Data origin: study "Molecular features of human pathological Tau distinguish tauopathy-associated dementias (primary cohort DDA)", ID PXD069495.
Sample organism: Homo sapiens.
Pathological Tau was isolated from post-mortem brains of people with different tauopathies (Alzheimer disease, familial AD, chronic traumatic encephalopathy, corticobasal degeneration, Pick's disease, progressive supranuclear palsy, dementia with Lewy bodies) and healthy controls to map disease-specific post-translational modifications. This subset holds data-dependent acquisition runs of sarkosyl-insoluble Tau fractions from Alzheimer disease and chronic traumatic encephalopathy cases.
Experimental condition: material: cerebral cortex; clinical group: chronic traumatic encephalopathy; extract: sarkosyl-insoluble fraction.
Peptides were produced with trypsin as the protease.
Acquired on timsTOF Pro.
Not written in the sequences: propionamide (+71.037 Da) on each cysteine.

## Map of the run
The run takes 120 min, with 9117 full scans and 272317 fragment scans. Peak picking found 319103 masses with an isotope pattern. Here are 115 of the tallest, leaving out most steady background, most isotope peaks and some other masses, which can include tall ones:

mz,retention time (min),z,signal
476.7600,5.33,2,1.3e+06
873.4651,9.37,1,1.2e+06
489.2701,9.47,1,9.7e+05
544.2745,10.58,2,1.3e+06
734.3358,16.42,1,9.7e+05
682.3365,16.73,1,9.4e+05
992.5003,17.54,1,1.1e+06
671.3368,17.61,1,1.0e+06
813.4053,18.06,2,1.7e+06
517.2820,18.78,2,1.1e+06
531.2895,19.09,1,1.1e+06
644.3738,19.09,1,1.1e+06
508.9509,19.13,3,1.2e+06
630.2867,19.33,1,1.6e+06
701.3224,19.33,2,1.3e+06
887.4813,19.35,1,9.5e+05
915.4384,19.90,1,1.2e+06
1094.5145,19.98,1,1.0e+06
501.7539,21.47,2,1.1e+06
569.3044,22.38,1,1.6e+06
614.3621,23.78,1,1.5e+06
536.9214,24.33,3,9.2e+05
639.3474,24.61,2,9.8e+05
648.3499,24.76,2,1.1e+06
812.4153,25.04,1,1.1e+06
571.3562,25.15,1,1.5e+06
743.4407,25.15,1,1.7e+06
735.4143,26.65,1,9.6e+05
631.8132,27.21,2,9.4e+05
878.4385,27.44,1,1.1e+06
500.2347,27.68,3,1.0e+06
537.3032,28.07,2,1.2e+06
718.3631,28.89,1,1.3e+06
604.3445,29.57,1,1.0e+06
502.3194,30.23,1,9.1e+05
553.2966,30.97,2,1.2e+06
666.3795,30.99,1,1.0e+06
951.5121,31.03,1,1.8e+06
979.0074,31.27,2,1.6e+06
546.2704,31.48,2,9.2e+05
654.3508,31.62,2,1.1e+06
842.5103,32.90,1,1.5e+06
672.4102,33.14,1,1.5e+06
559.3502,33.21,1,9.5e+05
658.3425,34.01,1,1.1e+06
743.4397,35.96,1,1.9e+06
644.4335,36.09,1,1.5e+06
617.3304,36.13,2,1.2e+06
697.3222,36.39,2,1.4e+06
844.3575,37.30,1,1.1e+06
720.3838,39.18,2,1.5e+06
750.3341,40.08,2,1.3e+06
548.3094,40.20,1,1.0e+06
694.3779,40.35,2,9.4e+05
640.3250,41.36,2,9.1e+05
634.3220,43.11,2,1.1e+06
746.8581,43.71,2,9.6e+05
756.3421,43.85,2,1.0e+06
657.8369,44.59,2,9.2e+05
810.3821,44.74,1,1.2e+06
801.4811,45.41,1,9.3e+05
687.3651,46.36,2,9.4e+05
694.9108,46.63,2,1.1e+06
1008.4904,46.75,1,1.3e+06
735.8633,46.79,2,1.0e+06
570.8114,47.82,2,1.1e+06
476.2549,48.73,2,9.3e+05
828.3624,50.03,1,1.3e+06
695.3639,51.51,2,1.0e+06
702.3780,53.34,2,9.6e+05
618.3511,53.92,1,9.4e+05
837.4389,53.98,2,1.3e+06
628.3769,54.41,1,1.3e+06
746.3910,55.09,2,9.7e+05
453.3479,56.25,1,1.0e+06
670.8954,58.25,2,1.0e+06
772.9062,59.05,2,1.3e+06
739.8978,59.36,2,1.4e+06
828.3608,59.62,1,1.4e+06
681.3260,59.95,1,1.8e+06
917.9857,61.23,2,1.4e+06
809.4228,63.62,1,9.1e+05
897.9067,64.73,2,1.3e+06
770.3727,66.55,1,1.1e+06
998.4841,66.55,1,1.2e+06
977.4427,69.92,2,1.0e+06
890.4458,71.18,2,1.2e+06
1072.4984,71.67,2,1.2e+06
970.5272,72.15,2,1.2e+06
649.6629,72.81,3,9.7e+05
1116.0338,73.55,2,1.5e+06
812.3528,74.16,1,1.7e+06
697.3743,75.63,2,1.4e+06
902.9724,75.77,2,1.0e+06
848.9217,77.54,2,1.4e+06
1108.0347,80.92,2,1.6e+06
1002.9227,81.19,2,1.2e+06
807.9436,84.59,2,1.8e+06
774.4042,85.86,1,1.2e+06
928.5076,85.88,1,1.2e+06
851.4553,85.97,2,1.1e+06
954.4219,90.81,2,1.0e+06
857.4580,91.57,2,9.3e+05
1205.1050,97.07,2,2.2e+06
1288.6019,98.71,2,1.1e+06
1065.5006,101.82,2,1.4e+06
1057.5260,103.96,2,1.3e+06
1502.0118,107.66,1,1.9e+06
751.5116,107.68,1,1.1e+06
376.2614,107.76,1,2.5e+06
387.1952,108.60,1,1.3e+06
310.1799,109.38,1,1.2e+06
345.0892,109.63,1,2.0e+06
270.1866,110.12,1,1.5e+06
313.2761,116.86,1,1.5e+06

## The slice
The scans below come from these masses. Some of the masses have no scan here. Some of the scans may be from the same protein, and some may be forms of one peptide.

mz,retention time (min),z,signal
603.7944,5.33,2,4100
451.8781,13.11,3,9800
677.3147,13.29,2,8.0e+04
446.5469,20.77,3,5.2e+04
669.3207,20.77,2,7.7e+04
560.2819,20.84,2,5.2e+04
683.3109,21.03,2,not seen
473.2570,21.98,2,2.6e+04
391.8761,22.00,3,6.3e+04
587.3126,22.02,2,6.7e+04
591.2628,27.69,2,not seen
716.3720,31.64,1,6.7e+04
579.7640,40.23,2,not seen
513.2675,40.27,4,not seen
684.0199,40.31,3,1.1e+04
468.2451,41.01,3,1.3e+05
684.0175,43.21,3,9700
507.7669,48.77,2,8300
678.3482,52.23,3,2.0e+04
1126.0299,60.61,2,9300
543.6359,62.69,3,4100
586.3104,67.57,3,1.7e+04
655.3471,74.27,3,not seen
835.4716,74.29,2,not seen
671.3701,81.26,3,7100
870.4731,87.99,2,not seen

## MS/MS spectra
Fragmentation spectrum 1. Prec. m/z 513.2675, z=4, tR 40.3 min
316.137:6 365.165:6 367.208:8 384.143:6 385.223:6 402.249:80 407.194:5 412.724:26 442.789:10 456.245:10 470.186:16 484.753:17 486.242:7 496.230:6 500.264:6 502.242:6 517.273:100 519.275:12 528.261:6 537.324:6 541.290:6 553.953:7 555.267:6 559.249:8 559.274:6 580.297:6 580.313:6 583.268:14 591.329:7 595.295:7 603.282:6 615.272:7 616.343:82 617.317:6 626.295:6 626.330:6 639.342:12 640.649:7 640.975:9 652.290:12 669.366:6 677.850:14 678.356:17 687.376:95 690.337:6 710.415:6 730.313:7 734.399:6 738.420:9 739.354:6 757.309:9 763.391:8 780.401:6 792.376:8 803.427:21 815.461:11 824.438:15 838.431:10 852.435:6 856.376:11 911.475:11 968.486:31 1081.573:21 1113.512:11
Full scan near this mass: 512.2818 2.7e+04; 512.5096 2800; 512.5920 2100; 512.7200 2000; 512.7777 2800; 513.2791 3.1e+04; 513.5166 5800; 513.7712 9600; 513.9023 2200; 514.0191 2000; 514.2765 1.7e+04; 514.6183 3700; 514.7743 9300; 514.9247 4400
Annotated peaks: y4 402.249 | y5 +N[Deamidated] 517.273 | y6 +V 616.343 | y7 +A 687.376 | y8 +H 824.438 | y8++ 412.724 | y9 +S 911.475 | y9++ 456.245 | y10 +G 968.486 | y10++ 484.753 | y11 +I 1081.573 | y11++ 541.290 | y13++ +CV 677.850 | y14++ +L 734.399 | y16++ +AH 838.431 | b5 583.268 | y4-NH3 385.223 | internal NM[Oxidation]AH 470.186 | y13++ isotope 678.356
Best match: INM[Oxidation]AHLCVIGSHAVN[Deamidated]GVAR, probability 98%
Protein: Glycogen phosphorylase, brain form (PYGB, P11216)

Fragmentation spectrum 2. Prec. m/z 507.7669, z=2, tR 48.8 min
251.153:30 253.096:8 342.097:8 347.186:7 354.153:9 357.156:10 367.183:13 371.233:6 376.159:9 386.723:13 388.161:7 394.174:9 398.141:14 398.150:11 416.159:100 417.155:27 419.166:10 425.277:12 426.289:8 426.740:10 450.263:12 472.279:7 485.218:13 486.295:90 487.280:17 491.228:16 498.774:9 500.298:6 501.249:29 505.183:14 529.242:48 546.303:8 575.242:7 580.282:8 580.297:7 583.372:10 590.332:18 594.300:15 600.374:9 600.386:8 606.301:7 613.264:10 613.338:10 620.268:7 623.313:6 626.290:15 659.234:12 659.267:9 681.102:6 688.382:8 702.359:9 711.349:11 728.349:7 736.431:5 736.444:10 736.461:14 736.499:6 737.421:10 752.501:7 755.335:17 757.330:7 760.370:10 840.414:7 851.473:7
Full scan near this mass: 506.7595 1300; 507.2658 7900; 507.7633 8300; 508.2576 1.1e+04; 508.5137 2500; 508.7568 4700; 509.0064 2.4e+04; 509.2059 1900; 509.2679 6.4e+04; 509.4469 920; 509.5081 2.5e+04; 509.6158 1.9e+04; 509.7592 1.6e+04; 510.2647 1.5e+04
Annotated peaks: y4 486.295 | y6 +HL 736.431 | y7 +D 851.473 | b3 +YDH 416.159 | b4 +L 529.242 | b5 +P 626.290 | b6 +E 755.335 | y3-H2O 371.233 | b3-H2O 398.150 | a3 388.161 | a4 501.249
Best match: YDHLPELK, probability 99%
Protein: Glycogen phosphorylase, brain form (PYGB, P11216)

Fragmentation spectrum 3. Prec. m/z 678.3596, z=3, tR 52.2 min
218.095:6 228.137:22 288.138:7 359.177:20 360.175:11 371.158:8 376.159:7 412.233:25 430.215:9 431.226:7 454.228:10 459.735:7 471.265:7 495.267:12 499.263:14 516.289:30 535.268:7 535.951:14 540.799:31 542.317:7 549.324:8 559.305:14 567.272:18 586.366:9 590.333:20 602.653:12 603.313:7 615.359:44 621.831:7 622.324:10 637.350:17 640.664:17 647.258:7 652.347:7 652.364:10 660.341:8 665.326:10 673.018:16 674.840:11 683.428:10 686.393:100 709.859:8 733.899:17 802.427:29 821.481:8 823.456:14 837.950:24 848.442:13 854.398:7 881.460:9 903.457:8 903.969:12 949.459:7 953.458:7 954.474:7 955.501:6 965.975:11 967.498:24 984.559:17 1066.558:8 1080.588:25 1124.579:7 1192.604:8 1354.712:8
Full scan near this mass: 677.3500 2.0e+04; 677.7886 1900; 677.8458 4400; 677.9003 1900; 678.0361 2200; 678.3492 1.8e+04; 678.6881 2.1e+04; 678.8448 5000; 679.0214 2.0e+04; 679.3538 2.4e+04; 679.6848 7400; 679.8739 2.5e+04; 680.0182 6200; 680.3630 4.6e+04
Annotated peaks: y5 516.289 | y6 +V 615.359 | y7 +A 686.393 | y8 +H 823.456 | y8++ 412.233 | y10 +GS 967.498 | y11 +I 1080.588 | y11++ 540.799 | y12++ +V 590.333 | y14++ +LC 733.899 | y15++ +H 802.427 | y16++ +A 837.950 | y17++ +M 903.457 | y18+++ +N 640.664 | b2 +IN 228.137 | b3 +M 359.177 | b4 +A 430.215 | b5 +H 567.272 | b7 +LC 854.398 | b8 +V 953.458 | b9 +I 1066.558 | b13++ 709.859 | y5-NH3 499.263 | b11-H2O 1192.604 | b12-H2O++ 665.326 | internal LC 288.138
Best match: INMAHLCVIGSHAVNGVAR, probability 99%
Protein: Glycogen phosphorylase, brain form (PYGB, P11216)

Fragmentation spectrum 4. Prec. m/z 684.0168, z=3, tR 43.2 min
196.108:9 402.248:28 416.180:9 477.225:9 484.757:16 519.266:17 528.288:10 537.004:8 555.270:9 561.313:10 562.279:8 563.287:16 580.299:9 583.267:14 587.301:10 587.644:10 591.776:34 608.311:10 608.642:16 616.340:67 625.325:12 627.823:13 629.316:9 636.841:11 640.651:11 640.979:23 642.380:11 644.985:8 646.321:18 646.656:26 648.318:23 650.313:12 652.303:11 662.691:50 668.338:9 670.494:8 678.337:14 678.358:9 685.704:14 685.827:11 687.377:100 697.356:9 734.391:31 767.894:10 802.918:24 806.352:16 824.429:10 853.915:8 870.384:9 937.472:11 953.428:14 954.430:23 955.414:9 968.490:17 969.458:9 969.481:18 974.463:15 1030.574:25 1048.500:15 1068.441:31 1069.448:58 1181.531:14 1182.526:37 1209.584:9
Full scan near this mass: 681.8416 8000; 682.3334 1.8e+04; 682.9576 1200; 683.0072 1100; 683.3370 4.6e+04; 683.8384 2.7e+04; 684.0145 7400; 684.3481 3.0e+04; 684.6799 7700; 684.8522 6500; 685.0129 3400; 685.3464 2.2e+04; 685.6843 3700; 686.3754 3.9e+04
Same neutral mass as scan 1, at another charge, but 3 min later. Shared peaks include that scan's b5, y4, y6, y7, y8, y10, y10++ and y14++.
Annotated peaks: y4 402.248 | y6 +VN[Deamidated] 616.340 | y7 +A 687.377 | y8 +H 824.429 | y10 +GS 968.490 | y10++ 484.757 | y14++ 734.391 | y15++ +H 802.918 | y18+++ +NM[Oxidation]A 646.321 | b5 583.267 | b7 +LC 870.384 | b8 +V 969.458 | b5-CH4SO 519.266 | b11-NH3 1209.584 | a5 555.270 | prec-NH3+++ 678.337 | y18+++ isotope 646.656
Best match: INM[Oxidation]AHLCVIGSHAVN[Deamidated]GVAR, probability 98%
Protein: Glycogen phosphorylase, brain form (PYGB, P11216)

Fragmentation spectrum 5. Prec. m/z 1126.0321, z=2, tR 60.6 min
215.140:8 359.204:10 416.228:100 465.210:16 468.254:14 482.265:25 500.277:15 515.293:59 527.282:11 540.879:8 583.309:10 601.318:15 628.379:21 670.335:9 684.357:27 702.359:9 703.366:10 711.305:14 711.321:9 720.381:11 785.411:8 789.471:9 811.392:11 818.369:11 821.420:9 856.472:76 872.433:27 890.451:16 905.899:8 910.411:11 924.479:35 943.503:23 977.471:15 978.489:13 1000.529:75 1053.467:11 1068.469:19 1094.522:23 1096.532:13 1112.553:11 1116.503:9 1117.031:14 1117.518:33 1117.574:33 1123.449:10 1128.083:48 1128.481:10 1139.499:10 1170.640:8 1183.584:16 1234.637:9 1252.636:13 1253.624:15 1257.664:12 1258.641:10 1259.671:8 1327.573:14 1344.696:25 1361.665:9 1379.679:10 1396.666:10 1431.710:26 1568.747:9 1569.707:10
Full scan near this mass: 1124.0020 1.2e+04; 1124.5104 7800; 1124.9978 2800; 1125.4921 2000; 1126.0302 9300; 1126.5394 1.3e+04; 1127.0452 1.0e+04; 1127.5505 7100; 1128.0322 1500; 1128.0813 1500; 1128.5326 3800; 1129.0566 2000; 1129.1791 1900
Annotated peaks: y4 465.210 | y9 910.411 | y11 +GT 1068.469 | y12 +A 1139.499 | y14 +ST 1327.573 | y16 +QI 1568.747 | b5 468.254 | b8 +SQQ 811.392 | b9 +I 924.479 | b11 +ST 1112.553 | b12 +A 1183.584 | prec-H2O++ 1117.031 | prec-NH3++ 1117.518
Best match: PAADLSQQISTAGTEASGTGNM[Oxidation]K, probability 85%; or anything else, probability 15%
Protein: Glycogen phosphorylase, brain form (PYGB, P11216)

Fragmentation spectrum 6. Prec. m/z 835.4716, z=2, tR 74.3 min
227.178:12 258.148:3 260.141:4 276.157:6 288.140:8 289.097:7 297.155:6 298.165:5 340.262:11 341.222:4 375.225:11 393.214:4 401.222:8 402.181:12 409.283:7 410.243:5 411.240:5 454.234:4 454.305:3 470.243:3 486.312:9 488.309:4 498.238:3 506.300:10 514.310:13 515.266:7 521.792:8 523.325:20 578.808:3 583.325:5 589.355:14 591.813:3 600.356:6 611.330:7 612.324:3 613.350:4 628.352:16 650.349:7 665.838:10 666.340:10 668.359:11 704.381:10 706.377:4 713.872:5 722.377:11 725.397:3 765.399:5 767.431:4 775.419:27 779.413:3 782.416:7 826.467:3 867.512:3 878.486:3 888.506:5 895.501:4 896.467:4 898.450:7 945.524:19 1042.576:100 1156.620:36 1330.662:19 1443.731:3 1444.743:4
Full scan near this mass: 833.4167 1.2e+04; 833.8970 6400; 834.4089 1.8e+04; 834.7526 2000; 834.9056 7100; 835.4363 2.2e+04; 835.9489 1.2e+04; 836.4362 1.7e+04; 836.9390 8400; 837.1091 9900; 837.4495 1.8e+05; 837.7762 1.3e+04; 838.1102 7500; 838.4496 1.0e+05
Annotated peaks: y2 +EK 276.157 | y3 +V 375.225 | y4 +I 488.309 | y5 +T 589.355 | y6 +D 704.381 | y7 +A 775.419 | y8 +L 888.506 | y9 +G 945.524 | y10 +P 1042.576 | y10++ 521.792 | y11 +N 1156.620 | y11++ 578.808 | y12 +C 1330.662 | y12++ 665.838 | y13 +L 1443.731 | y13++ 722.377 | b2 +LL 227.178 | b3 +L 340.262 | b4 +C 514.310 | b5 +N 628.352 | b6 +P 725.397 | b7 +G 782.416 | b8 +L 895.501 | y2-H2O 258.148 | y13-NH3++ 713.872 | b5-NH3 611.330 | b7-NH3 765.399 | b8-NH3 878.486 | a4 486.312 | a5 600.356 | a8 867.512 | prec-H2O++ 826.467 | internal CN 289.097 | internal LLC 401.222 | internal LCN 402.181 | internal LLCN 515.266 | y12++ isotope 666.340 | y13 isotope 1444.743
Best match: LLLCNPGLADTIVEK, probability 99%
Protein: Glycogen phosphorylase, brain form (PYGB, P11216)

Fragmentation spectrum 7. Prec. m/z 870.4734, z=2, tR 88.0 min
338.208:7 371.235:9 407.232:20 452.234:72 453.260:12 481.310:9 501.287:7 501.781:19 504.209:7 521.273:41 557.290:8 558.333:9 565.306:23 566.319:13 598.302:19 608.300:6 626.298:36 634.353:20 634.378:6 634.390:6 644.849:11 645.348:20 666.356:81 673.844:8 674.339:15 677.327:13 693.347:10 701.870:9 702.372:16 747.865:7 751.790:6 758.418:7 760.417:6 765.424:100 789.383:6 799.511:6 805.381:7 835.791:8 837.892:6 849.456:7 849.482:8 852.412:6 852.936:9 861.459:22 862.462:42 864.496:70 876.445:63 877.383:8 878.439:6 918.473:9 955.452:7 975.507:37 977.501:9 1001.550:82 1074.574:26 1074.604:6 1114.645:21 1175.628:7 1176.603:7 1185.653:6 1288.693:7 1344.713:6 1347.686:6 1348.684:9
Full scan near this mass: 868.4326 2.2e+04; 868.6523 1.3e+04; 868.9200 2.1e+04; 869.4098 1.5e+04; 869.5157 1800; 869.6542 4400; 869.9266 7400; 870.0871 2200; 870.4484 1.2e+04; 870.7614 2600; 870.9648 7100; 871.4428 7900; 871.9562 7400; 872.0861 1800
Annotated peaks: y3 +YNR 452.234 | y4 +L 565.306 | y5 +T 666.356 | y6 +V 765.424 | y7 +V 864.496 | y8 +H 1001.550 | y8++ 501.287 | y9 +L 1114.645 | y11++ +NC 701.870 | y12++ +L 758.418 | b3 +[Gln->pyro-Glu]-QLL 338.208 | b5 +NC 626.298 | b7 +LH 876.445 | b8 +V 975.507 | b9 +V 1074.574 | b10 +T 1175.628 | b11 +L 1288.693 | b11++ 644.849 | y11-NH3++ 693.347 | a5 598.302 | prec-H2O++ 861.459
Best match: [Gln->pyro-Glu]-QLLNCLHVVTLYNR, probability 99%
Protein: Glycogen phosphorylase, brain form (PYGB, P11216)

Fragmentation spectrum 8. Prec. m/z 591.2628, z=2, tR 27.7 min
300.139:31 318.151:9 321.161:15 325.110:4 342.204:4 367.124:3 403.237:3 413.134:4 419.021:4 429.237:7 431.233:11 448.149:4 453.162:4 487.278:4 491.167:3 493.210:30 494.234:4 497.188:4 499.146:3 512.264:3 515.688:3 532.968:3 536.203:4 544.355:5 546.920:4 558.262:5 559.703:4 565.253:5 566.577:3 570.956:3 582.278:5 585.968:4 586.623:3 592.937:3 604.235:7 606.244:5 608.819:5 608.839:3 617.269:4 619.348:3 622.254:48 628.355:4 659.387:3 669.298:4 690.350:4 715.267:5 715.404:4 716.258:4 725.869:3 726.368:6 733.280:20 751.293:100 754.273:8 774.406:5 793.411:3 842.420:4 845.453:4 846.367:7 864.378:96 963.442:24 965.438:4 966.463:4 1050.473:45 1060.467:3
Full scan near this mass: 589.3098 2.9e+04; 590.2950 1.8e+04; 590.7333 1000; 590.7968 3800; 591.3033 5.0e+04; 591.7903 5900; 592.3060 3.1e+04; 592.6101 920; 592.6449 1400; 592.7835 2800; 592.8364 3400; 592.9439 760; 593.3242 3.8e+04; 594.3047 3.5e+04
Annotated peaks: y2 +CK 321.161 | y4 +GD 493.210 | y5 +E 622.254 | y6 +E 751.293 | y7 +I 864.378 | y8 +V 963.442 | y9 +S 1050.473 | b3 +MSV 318.151 | b4 +I 431.233 | y5-H2O 604.235 | y6-H2O 733.280 | y7-H2O 846.367 | b3-H2O 300.139 | a4 403.237 | internal VIE 342.204 | internal SVIE 429.237
Best match: MSVIEEGDCK, probability 99%
Protein: Glycogen phosphorylase, brain form (PYGB, P11216)

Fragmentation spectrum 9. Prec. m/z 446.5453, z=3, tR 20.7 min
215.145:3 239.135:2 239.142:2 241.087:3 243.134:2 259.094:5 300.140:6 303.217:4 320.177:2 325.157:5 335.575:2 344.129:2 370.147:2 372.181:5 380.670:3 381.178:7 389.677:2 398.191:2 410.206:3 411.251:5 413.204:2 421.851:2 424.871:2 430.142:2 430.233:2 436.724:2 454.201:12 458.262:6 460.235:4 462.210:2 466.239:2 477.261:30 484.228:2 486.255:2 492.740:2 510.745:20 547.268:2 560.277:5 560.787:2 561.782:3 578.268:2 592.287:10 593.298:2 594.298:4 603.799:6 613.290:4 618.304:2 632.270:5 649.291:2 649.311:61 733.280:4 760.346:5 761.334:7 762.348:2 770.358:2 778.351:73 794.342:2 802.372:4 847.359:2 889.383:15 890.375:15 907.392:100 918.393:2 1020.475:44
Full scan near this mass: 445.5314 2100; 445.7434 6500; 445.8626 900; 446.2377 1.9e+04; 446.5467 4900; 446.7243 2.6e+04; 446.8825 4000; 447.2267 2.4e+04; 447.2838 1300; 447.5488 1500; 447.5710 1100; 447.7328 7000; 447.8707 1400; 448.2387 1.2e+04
Relative to scan 8, this peptide measures about 156.10 Da heavier. Shifted by that mass: scan 8's y2 to 477.261 (y3 here), y4 to 649.311 (y5 here), y5 to 778.351 (y6 here), y6 to 907.392 (y7 here), y7 to 1020.475 (y8 here).
Annotated peaks: y2 +KR 303.217 | y3 +C 477.261 | y3++ 239.135 | y4 +D 592.287 | y5 +G 649.311 | y5++ 325.157 | y6 +E 778.351 | y6++ 389.677 | y7 +E 907.392 | y7++ 454.201 | y8 +I 1020.475 | y8++ 510.745 | y10++ +SV 603.799 | b5 560.277 | y3-NH3 460.235 | y5-NH3 632.270 | y6-H2O 760.346 | y6-NH3 761.334 | y6-H2O++ 380.670 | y7-H2O 889.383 | y7-NH3 890.375 | b3-H2O 300.140 | internal IE 243.134 | internal EE 259.094
Best match: MSVIEEGDCKR, probability 99%
Protein: Glycogen phosphorylase, brain form (PYGB, P11216)

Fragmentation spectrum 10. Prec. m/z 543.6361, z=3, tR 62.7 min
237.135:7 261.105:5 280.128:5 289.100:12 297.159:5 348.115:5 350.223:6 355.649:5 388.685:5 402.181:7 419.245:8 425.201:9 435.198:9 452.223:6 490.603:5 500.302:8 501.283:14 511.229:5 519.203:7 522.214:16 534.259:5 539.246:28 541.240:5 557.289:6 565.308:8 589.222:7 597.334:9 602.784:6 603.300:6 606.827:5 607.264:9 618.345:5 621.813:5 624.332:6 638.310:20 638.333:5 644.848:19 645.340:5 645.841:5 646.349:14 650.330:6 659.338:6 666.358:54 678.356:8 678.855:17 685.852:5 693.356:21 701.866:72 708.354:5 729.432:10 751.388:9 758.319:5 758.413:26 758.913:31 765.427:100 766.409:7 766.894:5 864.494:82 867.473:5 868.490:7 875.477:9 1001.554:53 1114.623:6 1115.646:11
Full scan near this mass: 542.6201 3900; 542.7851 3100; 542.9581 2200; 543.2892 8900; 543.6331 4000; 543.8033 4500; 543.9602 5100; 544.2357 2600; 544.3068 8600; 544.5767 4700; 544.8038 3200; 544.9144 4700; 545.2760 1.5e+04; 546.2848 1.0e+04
Compared with scan 7, the neutral mass is about 111.05 Da lighter. Recurring here: scan 7's y5, y6, y7, y8, y8++, y9, y11++ and y12++.
Annotated peaks: y3 +YNR 452.223 | y4 +L 565.308 | y5 +T 666.358 | y6 +V 765.427 | y7 +V 864.494 | y8 +H 1001.554 | y8++ 501.283 | y9 +L 1114.623 | y10++ +C 644.848 | y11++ +N 701.866 | y12++ +L 758.413 | y3-NH3 435.198 | y11-NH3++ 693.356 | internal HV 237.135 | internal LNC 402.181 | y12++ isotope 758.913
Best match: LLNCLHVVTLYNR, probability 99%
Protein: Glycogen phosphorylase, brain form (PYGB, P11216)

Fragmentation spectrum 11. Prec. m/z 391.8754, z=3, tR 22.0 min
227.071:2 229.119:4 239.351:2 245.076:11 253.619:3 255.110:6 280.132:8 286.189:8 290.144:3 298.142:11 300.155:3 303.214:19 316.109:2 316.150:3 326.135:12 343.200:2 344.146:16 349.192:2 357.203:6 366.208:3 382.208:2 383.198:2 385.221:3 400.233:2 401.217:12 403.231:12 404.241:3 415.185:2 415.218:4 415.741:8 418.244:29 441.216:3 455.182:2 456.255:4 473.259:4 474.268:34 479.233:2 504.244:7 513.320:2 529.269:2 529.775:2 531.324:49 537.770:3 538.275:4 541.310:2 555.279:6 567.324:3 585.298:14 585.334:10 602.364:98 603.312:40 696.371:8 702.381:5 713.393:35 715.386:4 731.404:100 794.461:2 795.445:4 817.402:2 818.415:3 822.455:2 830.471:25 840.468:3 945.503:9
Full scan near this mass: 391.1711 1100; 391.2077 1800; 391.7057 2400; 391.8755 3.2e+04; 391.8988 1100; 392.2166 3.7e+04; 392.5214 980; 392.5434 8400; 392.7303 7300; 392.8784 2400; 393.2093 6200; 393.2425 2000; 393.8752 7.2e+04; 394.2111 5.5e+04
Annotated peaks: y2 +RK 303.214 | y3 +D 418.244 | y4 +L 531.324 | y5 +A 602.364 | y6 +E 731.404 | y6++ 366.208 | y7 +V 830.471 | y7++ 415.741 | y8 +D 945.503 | y8++ 473.259 | y9++ +E 537.770 | b2 +VE 229.119 | b3 +D 344.146 | y2-NH3 286.189 | y3-H2O 400.233 | y3-NH3 401.217 | y4-H2O 513.320 | y5-NH3 585.334 | y6-H2O 713.393 | y6-H2O++ 357.203 | y9-NH3++ 529.269 | b3-H2O 326.135 | a3 316.150 | internal ED 245.076 | internal VEA 300.155 | internal LDR 385.221 | internal DVEA 415.185 | internal ALDR 456.255 | y9-NH3++ isotope 529.775 | y9++ isotope 538.275
Best match: VEDVEALDRK, probability 99%
Protein: Glycogen phosphorylase, brain form (PYGB, P11216)

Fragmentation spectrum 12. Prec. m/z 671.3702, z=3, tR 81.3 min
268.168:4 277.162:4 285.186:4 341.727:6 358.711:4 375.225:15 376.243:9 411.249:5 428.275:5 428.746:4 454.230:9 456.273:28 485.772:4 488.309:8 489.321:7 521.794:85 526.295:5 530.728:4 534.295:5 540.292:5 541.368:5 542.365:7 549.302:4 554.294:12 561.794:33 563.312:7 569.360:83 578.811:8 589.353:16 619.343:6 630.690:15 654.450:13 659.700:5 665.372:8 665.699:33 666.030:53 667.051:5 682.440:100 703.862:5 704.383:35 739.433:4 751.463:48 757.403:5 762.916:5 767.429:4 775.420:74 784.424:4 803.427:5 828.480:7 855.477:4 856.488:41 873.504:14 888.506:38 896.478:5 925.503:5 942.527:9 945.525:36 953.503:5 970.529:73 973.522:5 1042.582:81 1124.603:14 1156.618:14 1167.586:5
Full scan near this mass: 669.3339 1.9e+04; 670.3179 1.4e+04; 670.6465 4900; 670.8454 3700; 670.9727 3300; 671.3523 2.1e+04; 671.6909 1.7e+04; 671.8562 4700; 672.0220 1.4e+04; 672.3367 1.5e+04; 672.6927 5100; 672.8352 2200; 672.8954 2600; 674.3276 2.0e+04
Against scan 6, the neutral mass is about 342.16 Da heavier. The peaks in common include that scan's y6, y7, y8, y9, y10, y10++, y11 and y11++. Moved by the same mass: that scan's b4 to 856.488 (b6 here), b5 to 970.529 (b7 here).
Annotated peaks: y3 +VEK 375.225 | y4 +I 488.309 | y5 +T 589.353 | y6 +D 704.383 | y7 +A 775.420 | y8 +L 888.506 | y9 +G 945.525 | y10 +P 1042.582 | y10++ 521.794 | y11 +N 1156.618 | y11++ 578.811 | b3 +RWL 456.273 | b4 +L 569.360 | b4++ 285.186 | b5 +L 682.440 | b5++ 341.727 | b6 +C 856.488 | b6++ 428.746 | b7 +N 970.529 | b7++ 485.772 | b8++ +P 534.295 | b9 +G 1124.603 | b10++ +L 619.343 | y7-H2O 757.403 | b7-NH3 953.503 | b9-NH3++ 554.294 | b12-NH3++ 703.862 | a3 428.275 | a5 654.450 | prec-H2O+++ 665.372 | prec-NH3+++ 665.699 | internal PGL 268.168 | internal PGLAD 454.230 | prec-NH3+++ isotope 666.030
Best match: RWLLLCNPGLADTIVEK, probability 99%
Protein: Glycogen phosphorylase, brain form (PYGB, P11216)

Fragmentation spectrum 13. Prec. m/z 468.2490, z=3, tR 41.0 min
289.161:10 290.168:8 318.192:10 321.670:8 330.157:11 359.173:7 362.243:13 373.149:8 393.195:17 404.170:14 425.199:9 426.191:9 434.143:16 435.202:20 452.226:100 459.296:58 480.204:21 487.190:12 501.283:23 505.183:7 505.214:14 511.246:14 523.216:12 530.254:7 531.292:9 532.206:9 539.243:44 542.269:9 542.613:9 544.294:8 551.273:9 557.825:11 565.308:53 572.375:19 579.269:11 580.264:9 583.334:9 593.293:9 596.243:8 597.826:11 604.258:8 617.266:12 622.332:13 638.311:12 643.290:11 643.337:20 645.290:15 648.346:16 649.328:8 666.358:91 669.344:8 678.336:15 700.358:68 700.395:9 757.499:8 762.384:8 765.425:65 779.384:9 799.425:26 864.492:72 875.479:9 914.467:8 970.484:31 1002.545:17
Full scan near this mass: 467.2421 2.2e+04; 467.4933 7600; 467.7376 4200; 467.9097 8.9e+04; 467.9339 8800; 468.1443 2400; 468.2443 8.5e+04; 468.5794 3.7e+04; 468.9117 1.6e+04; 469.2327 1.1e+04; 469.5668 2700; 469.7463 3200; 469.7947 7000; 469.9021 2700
Against scan 10, the neutral mass is about 226.16 Da lighter. The peaks in common include scan 10's y3, y4, y5, y6, y7 and y8++.
Annotated peaks: y2 +NR 289.161 | y3 +Y 452.226 | y4 +L 565.308 | y5 +T 666.358 | y6 +V 765.425 | y7 +V 864.492 | y8++ +H 501.283 | y9++ +L 557.825 | b4 539.243 | b5 +V 638.311 | y3-NH3 435.202 | y5-H2O 648.346 | y5-NH3 649.328 | a4 511.246 | internal CLH 425.199
Best match: NCLHVVTLYNR, probability 99%
Protein: Glycogen phosphorylase, brain form (PYGB, P11216)

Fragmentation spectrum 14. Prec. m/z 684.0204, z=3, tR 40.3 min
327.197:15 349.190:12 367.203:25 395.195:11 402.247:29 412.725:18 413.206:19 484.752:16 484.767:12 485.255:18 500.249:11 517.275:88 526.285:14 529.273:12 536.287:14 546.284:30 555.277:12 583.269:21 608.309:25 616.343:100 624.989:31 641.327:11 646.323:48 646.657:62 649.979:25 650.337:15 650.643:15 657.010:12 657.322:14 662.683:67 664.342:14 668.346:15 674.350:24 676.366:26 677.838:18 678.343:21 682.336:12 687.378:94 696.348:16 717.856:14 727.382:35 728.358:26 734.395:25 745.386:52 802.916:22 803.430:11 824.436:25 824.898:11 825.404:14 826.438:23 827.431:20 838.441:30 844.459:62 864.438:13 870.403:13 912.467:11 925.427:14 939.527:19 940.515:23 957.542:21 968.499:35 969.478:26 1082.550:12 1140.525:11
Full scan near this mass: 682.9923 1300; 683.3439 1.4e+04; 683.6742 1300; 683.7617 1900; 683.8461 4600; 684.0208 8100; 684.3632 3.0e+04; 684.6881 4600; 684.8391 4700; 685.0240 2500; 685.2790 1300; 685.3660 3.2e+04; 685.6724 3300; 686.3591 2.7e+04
The same neutral mass as scan 1, at another charge and at about the same time. The peaks in common include that scan's y7, y8, y8++, y10, y10++, y13++, y14++ and y16++.
Annotated peaks: y4 402.247 | y5 +N[Deamidated] 517.275 | y6 +V 616.343 | y7 +A 687.378 | y8 +H 824.436 | y8++ 412.725 | y10 +GS 968.499 | y10++ 484.752 | y13++ +CVI 677.838 | y14++ +L 734.395 | y15++ +H 802.916 | y16++ +A 838.441 | y17+++ +M[Oxidation] 608.309 | y18+++ +N 646.323 | b5 583.269 | b6 +L 696.348 | b7 +C 870.403 | b8 +V 969.478 | b9 +I 1082.550 | b12++ +GSH 682.336 | b13++ +A 717.856 | b15++ +VN[Deamidated] 824.898 | y5-NH3 500.249 | prec-CH4SO+++ 662.683 | prec-NH3+++ 678.343 | y10++ isotope 485.255 | y18+++ isotope 646.657 | b15++ isotope 825.404
Best match: INM[Oxidation]AHLCVIGSHAVN[Deamidated]GVAR, probability 99%
Protein: Glycogen phosphorylase, brain form (PYGB, P11216)

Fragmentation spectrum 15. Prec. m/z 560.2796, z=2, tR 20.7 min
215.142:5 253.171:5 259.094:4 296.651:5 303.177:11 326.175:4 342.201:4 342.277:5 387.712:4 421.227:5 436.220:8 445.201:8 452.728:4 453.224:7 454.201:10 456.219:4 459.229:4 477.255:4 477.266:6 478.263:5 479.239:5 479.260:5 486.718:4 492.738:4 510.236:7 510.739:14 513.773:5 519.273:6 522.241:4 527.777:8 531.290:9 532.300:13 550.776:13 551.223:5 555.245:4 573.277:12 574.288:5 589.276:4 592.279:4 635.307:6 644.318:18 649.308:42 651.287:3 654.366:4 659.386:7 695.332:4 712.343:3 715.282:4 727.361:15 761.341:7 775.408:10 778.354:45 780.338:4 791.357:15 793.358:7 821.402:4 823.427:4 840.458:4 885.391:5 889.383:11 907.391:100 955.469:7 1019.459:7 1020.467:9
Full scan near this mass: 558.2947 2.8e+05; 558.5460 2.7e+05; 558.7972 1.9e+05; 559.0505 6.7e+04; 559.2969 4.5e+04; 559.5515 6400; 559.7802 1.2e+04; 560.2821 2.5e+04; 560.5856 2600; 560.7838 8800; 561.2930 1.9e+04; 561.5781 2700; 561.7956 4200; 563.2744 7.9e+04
Relative to scan 9, this peptide measures about 218.07 Da lighter. Shared peaks include that scan's y3, y4, y5, y6, y7, y7++, y8 and y8++. Shifted by that mass: scan 9's b5 to 342.201 (b3 here).
Annotated peaks: y3 +CKR 477.255 | y4 +D 592.279 | y4++ 296.651 | y5 +G 649.308 | y6 +E 778.354 | y7 +E 907.391 | y7++ 454.201 | y8 +I 1020.467 | y8++ 510.739 | b3 +VIE 342.201 | y7-H2O 889.383 | y7-H2O++ 445.201
Best match: VIEEGDCKR, probability 99%
Protein: Glycogen phosphorylase, brain form (PYGB, P11216)

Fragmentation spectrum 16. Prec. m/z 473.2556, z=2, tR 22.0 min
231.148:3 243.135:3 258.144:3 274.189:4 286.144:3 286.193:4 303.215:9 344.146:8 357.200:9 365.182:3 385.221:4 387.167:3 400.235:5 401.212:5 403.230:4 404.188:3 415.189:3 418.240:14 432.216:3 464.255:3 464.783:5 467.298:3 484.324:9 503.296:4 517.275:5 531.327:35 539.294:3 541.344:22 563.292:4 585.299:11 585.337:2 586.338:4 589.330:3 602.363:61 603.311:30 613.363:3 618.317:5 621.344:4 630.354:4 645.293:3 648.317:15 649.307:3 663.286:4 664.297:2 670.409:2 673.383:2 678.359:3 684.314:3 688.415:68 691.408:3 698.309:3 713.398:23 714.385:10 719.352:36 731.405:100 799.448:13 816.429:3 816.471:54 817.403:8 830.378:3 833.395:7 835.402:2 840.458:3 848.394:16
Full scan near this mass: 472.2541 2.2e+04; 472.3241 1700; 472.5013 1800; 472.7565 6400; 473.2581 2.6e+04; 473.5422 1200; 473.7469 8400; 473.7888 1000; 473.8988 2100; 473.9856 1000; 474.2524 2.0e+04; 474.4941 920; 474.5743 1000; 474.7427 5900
Relative to scan 11, this peptide measures about 228.11 Da lighter. The two peak together, so the shorter may have broken off the longer in the ion source. The peaks in common include that scan's y2, y3, y4, y5 and y6.
Annotated peaks: y2 +RK 303.215 | y3 +D 418.240 | y4 +L 531.327 | y5 +A 602.363 | y6 +E 731.405 | b3 +DVE 344.146 | b4 +A 415.189 | y2-NH3 286.193 | y3-H2O 400.235 | y3-NH3 401.212 | y5-NH3 585.337 | y6-H2O 713.398 | y6-NH3 714.385 | y6-H2O++ 357.200 | prec-H2O++ 464.255 | internal LDR 385.221
Best match: DVEALDRK, probability 99%
Protein: Glycogen phosphorylase, brain form (PYGB, P11216)

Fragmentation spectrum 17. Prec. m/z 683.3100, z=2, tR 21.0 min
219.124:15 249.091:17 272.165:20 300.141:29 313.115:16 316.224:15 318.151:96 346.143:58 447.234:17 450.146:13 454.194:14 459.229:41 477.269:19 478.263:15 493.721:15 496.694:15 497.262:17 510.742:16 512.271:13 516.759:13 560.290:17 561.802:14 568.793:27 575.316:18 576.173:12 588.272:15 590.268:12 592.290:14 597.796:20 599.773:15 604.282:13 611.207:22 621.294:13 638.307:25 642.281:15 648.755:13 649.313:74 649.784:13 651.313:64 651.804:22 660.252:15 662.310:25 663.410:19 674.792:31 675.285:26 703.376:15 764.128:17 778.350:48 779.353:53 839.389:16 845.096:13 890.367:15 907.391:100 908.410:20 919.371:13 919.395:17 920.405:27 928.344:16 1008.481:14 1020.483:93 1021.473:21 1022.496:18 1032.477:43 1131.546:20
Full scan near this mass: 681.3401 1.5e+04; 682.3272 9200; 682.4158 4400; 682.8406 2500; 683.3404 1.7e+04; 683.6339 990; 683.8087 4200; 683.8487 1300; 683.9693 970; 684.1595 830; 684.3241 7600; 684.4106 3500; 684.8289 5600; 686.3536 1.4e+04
Against scan 9, this peptide measures about 27.99 Da heavier. The peaks in common include that scan's y3, y4, y5, y6, y7, y7++, y8 and y8++. Shifted by that mass: scan 9's b5 to 588.272.
Annotated peaks: y3 +CKR 477.269 | y4 +D 592.290 | y5 +G 649.313 | y6 +E 778.350 | y7 +E 907.391 | y7++ 454.194 | y8 +I 1020.483 | y8++ 510.742 | b3 +[Formyl]-MSV 346.143 | b4 +I 459.229 | b5 +E 588.272 | y7-NH3 890.367 | a3 318.151 | prec-NH3++ 674.792
Best match: [Formyl]-MSVIEEGDCKR, probability 75%; or MS[Formyl]VIEEGDCKR, probability 10%; or anything else, probability 15%
The site of the modification is ambiguous.
Protein: Glycogen phosphorylase, brain form (PYGB, P11216)

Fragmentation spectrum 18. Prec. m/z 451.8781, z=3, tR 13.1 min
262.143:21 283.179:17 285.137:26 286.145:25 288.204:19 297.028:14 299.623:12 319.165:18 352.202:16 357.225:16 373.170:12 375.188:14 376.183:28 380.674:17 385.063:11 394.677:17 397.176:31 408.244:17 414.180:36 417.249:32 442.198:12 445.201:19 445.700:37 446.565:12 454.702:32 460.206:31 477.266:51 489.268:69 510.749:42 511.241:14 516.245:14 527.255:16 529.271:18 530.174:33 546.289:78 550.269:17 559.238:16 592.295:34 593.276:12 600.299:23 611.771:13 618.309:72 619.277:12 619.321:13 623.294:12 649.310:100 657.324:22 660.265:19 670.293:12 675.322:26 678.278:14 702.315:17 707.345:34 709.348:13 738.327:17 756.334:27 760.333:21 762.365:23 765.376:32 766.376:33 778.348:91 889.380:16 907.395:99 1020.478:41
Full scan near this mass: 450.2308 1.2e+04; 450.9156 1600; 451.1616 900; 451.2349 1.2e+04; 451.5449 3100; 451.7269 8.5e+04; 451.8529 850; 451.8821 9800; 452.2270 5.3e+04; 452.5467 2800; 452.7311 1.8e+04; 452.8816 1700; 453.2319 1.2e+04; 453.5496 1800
Compared with scan 9, this peptide measures about 16.00 Da heavier. Recurring here: scan 9's y3, y4, y5, y6, y7, y8 and y8++.
Annotated peaks: y3 +CKR 477.266 | y4 +D 592.295 | y5 +G 649.310 | y6 +E 778.348 | y7 +E 907.395 | y8 +I 1020.478 | y8++ 510.749 | y6-H2O 760.333 | y6-H2O++ 380.674 | y7-H2O 889.380 | y7-H2O++ 445.201
Best match: M[Oxidation]SVIEEGDCKR, probability 99%
Protein: Glycogen phosphorylase, brain form (PYGB, P11216)
Probably co-isolated: HFELGGDK, charge 2, m/z 451.72; its peaks: b2 285.137 | y3 319.165 | y4 376.183 | b3 414.180 | y5 489.268 | y6 618.309 | b7 756.334 | y7 765.376

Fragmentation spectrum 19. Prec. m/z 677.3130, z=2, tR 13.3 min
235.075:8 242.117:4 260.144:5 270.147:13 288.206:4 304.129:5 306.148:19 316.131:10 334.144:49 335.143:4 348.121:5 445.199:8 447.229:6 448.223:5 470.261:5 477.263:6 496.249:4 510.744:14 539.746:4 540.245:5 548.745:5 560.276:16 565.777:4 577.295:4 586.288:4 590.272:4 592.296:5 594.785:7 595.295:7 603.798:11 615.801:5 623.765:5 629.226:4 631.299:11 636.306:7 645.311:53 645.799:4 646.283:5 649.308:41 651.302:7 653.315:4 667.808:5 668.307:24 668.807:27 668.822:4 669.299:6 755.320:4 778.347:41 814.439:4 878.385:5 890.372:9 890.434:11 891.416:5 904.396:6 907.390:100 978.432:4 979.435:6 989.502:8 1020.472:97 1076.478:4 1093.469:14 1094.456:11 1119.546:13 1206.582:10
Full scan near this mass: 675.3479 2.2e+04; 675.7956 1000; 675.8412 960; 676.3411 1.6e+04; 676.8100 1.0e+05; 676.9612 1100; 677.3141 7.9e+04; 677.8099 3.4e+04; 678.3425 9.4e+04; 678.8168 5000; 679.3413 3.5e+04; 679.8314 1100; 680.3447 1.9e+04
Same neutral mass as scan 18, at another charge and at about the same time. Shared peaks include that scan's y3, y4, y5, y6, y7, y8 and y8++.
Annotated peaks: y3 +CKR 477.263 | y4 +D 592.296 | y5 +G 649.308 | y6 +E 778.347 | y7 +E 907.390 | y8 +I 1020.472 | y8++ 510.744 | y9 +V 1119.546 | y9++ 560.276 | y10 +S 1206.582 | y10++ 603.798 | b2 +M[Oxidation]S 235.075 | b3 +V 334.144 | b4 +I 447.229 | y5-H2O 631.299 | y7-NH3 890.372 | y7-H2O++ 445.199 | y10-H2O++ 594.785 | b3-CH4SO 270.147 | b3-H2O 316.131 | a3 306.148 | prec-CH4SO++ 645.311 | prec-H2O++ 668.307 | prec-NH3++ 668.807
Best match: M[Oxidation]SVIEEGDCKR, probability 99%
Protein: Glycogen phosphorylase, brain form (PYGB, P11216)

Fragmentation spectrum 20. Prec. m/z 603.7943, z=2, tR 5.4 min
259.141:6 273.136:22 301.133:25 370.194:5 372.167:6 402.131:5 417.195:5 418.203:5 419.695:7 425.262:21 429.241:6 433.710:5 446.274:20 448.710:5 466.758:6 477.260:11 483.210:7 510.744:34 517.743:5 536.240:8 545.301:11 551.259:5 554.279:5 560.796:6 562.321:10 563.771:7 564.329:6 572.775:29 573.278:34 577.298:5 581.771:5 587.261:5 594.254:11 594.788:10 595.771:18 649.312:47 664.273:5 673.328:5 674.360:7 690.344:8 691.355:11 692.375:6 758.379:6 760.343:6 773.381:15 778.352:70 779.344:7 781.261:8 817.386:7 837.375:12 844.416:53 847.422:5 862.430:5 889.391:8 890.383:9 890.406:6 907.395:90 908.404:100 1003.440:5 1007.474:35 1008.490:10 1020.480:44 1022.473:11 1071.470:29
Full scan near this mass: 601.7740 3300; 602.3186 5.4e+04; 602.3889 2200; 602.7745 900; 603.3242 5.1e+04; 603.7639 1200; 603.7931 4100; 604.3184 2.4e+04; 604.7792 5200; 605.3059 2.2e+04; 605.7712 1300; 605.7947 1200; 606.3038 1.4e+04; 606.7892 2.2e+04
Against scan 15, this peptide measures about 87.03 Da heavier. Recurring here: scan 15's y3, y5, y6, y7, y8 and y8++. Moved by the same mass: scan 15's b3 to 429.241 (b4 here).
Annotated peaks: y3 +CKR 477.260 | y5 +GD 649.312 | y6 +E 778.352 | y7 +E 907.395 | y8 +I 1020.480 | y8++ 510.744 | b4 429.241 | y6-H2O 760.343 | y7-H2O 889.391 | prec-H2O++ 594.788 | y7 isotope 908.404
Best match: SVIEEGDCKR, probability 99%
Protein: Glycogen phosphorylase, brain form (PYGB, P11216)

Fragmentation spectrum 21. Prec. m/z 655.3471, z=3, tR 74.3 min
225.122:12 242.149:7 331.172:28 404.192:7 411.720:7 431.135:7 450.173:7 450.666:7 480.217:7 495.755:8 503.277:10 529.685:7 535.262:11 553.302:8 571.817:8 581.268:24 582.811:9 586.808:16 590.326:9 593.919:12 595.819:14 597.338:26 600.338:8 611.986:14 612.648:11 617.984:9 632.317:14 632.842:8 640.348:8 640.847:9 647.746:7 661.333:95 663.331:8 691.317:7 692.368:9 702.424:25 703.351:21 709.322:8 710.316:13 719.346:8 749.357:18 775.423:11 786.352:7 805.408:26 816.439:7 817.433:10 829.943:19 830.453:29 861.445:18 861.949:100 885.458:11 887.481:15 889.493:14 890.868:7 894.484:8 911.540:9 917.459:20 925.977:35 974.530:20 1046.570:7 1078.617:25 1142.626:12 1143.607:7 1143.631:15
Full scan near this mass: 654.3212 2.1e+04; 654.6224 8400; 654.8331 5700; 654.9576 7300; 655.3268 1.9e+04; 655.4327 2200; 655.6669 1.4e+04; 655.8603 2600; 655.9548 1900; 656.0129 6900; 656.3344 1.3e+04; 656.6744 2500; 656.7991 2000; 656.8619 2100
Annotated peaks: y5 661.333 | y5++ 331.172 | y7 +SI 861.445 | y8 +L 974.530 | y10 +PA 1142.626 | y10++ 571.817 | y11++ +H 640.348 | y14++ +NDT 805.408 | y15++ +L 861.949 | y16++ +Q 925.977 | b2 +IQ 242.149 | b9++ 495.755 | b11++ +LS 595.819 | y5-CH4SO 597.338 | y16-NH3++ 917.459 | b2-NH3 225.122 | b11-H2O++ 586.808 | b13-NH3++ 692.368 | y11++ isotope 640.847 | y10 isotope 1143.631
Best match: IQLNDTHPALSIPELM[Oxidation]R, probability 85%; or IQLNDTHPALSIP[Oxidation]ELMR, probability 15%
The site of the modification is ambiguous.
Protein: Glycogen phosphorylase, brain form (PYGB, P11216)

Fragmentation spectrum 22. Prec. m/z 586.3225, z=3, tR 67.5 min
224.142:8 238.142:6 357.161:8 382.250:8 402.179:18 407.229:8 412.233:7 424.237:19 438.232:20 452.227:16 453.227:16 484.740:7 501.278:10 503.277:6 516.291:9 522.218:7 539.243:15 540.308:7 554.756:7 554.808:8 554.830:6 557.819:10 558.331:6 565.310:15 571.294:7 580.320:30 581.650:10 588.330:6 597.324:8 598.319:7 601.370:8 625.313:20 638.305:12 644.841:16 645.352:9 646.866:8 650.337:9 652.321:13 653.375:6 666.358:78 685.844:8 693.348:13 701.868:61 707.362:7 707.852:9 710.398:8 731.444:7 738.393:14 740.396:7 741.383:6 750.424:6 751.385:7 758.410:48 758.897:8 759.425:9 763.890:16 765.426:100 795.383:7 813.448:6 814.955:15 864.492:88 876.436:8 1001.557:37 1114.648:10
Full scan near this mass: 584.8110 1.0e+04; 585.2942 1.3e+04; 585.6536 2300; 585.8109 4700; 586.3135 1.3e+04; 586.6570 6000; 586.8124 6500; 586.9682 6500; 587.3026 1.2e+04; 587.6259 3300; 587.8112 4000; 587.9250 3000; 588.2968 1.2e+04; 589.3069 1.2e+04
Relative to scan 7, the neutral mass is about 17.01 Da heavier. Recurring here: that scan's y5, y6, y7, y8, y8++, y9, y11++ and y12++.
Annotated peaks: y3 +YNR 452.227 | y4 +L 565.310 | y5 +T 666.358 | y6 +V 765.426 | y7 +V 864.492 | y8 +H 1001.557 | y8++ 501.278 | y9 +L 1114.648 | y9++ 557.819 | y10++ +C 644.841 | y11++ +N 701.868 | y12++ +L 758.410 | y13++ +L 814.955 | b11++ 653.375 | y7-NH3++ 424.237 | y11-NH3++ 693.348 | b2-H2O 224.142 | b5-H2O 625.313 | b6-H2O 738.393 | b7-NH3 876.436 | b7-H2O++ 438.232 | prec-H2O+++ 580.320 | internal LNC 402.179 | internal NCLH 539.243
Best match: QLLNCLHVVTLYNR, probability 99%
Protein: Glycogen phosphorylase, brain form (PYGB, P11216)

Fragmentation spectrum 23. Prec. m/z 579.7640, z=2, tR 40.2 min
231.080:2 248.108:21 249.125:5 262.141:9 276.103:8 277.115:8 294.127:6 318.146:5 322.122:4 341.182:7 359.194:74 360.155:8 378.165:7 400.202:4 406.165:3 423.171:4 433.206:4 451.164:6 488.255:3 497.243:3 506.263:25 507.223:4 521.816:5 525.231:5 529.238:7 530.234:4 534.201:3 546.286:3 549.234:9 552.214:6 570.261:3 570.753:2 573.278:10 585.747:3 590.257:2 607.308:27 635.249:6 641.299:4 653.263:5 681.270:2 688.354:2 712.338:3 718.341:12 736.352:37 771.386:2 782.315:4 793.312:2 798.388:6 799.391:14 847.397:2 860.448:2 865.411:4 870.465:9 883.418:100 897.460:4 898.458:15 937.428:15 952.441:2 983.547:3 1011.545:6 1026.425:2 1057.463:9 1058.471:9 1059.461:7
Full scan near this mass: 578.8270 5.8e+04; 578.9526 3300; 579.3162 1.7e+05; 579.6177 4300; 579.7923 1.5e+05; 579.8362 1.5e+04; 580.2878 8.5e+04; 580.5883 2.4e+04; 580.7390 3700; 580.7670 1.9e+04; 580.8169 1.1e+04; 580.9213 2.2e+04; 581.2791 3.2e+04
Annotated peaks: y2 +DK 262.141 | y3 +P 359.194 | y4 +F 506.263 | y5 +T 607.308 | y6 +E 736.352 | y7 +F 883.418 | y8 +C 1057.463 | y8++ 529.238 | b2 +TC 276.103 | b3 +F 423.171 | b4 +E 552.214 | b5 +T 653.263 | y3-H2O 341.182 | y4-H2O 488.255 | y6-H2O 718.341 | y7-H2O 865.411 | y7-H2O++ 433.206 | b4-H2O 534.201 | b5-H2O 635.249 | b6-H2O 782.315 | a2 248.108 | prec-H2O++ 570.753 | internal TF 249.125 | internal CF-CO 294.127 | internal CF 322.122 | internal FPD 360.155 | internal FET 378.165 | internal CFE 451.164 | y8 isotope 1058.471
Best match: TCFETFPDK, probability 99%
Protein: Glycogen phosphorylase, brain form (PYGB, P11216)
Probably co-isolated: FEEFQTDMAAHEER, charge 3, m/z 580.58; its peaks: b3 406.165 | y4 570.261 | y5 641.299 | y6 712.338 | y9 1059.461

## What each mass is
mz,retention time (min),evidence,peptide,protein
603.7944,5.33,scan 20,SVIEEGDCKR,PYGB
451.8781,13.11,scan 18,M[Oxidation]SVIEEGDCKR,PYGB
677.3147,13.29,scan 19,M[Oxidation]SVIEEGDCKR,PYGB
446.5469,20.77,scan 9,MSVIEEGDCKR,PYGB
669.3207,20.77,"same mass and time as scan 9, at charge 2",MSVIEEGDCKR,PYGB
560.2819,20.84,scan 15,VIEEGDCKR,PYGB
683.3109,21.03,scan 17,[Formyl]-MSVIEEGDCKR (site uncertain),PYGB
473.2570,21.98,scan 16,DVEALDRK,PYGB
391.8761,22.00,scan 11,VEDVEALDRK,PYGB
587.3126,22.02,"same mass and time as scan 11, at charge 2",VEDVEALDRK,PYGB
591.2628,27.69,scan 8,MSVIEEGDCK,PYGB
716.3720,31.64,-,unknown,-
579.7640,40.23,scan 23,TCFETFPDK,PYGB
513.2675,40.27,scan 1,INM[Oxidation]AHLCVIGSHAVN[Deamidated]GVAR,PYGB
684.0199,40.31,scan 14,INM[Oxidation]AHLCVIGSHAVN[Deamidated]GVAR,PYGB
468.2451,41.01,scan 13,NCLHVVTLYNR,PYGB
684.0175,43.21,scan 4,INM[Oxidation]AHLCVIGSHAVN[Deamidated]GVAR,PYGB
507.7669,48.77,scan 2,YDHLPELK,PYGB
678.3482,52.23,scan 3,INMAHLCVIGSHAVNGVAR,PYGB
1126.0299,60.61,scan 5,PAADLSQQISTAGTEASGTGNM[Oxidation]K,PYGB
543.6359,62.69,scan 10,LLNCLHVVTLYNR,PYGB
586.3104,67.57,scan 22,QLLNCLHVVTLYNR,PYGB
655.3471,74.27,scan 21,IQLNDTHPALSIPELM[Oxidation]R (site uncertain),PYGB
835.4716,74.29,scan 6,LLLCNPGLADTIVEK,PYGB
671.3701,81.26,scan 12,RWLLLCNPGLADTIVEK,PYGB
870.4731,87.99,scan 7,[Gln->pyro-Glu]-QLLNCLHVVTLYNR,PYGB

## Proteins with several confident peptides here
- Scans 1, 2, 3, 4, 5, 6, 7, 8, 9, 10, 11, 12, 13, 14, 15, 16, 17, 18, 19, 20, 21, 22 and 23: 16 peptides of Glycogen phosphorylase, brain form (PYGB, P11216). These scans cover residues 325-333, 336-352, 429-458, 491-507, 577-590, 659-681, 716-725 and 733-740 of its 843 residues.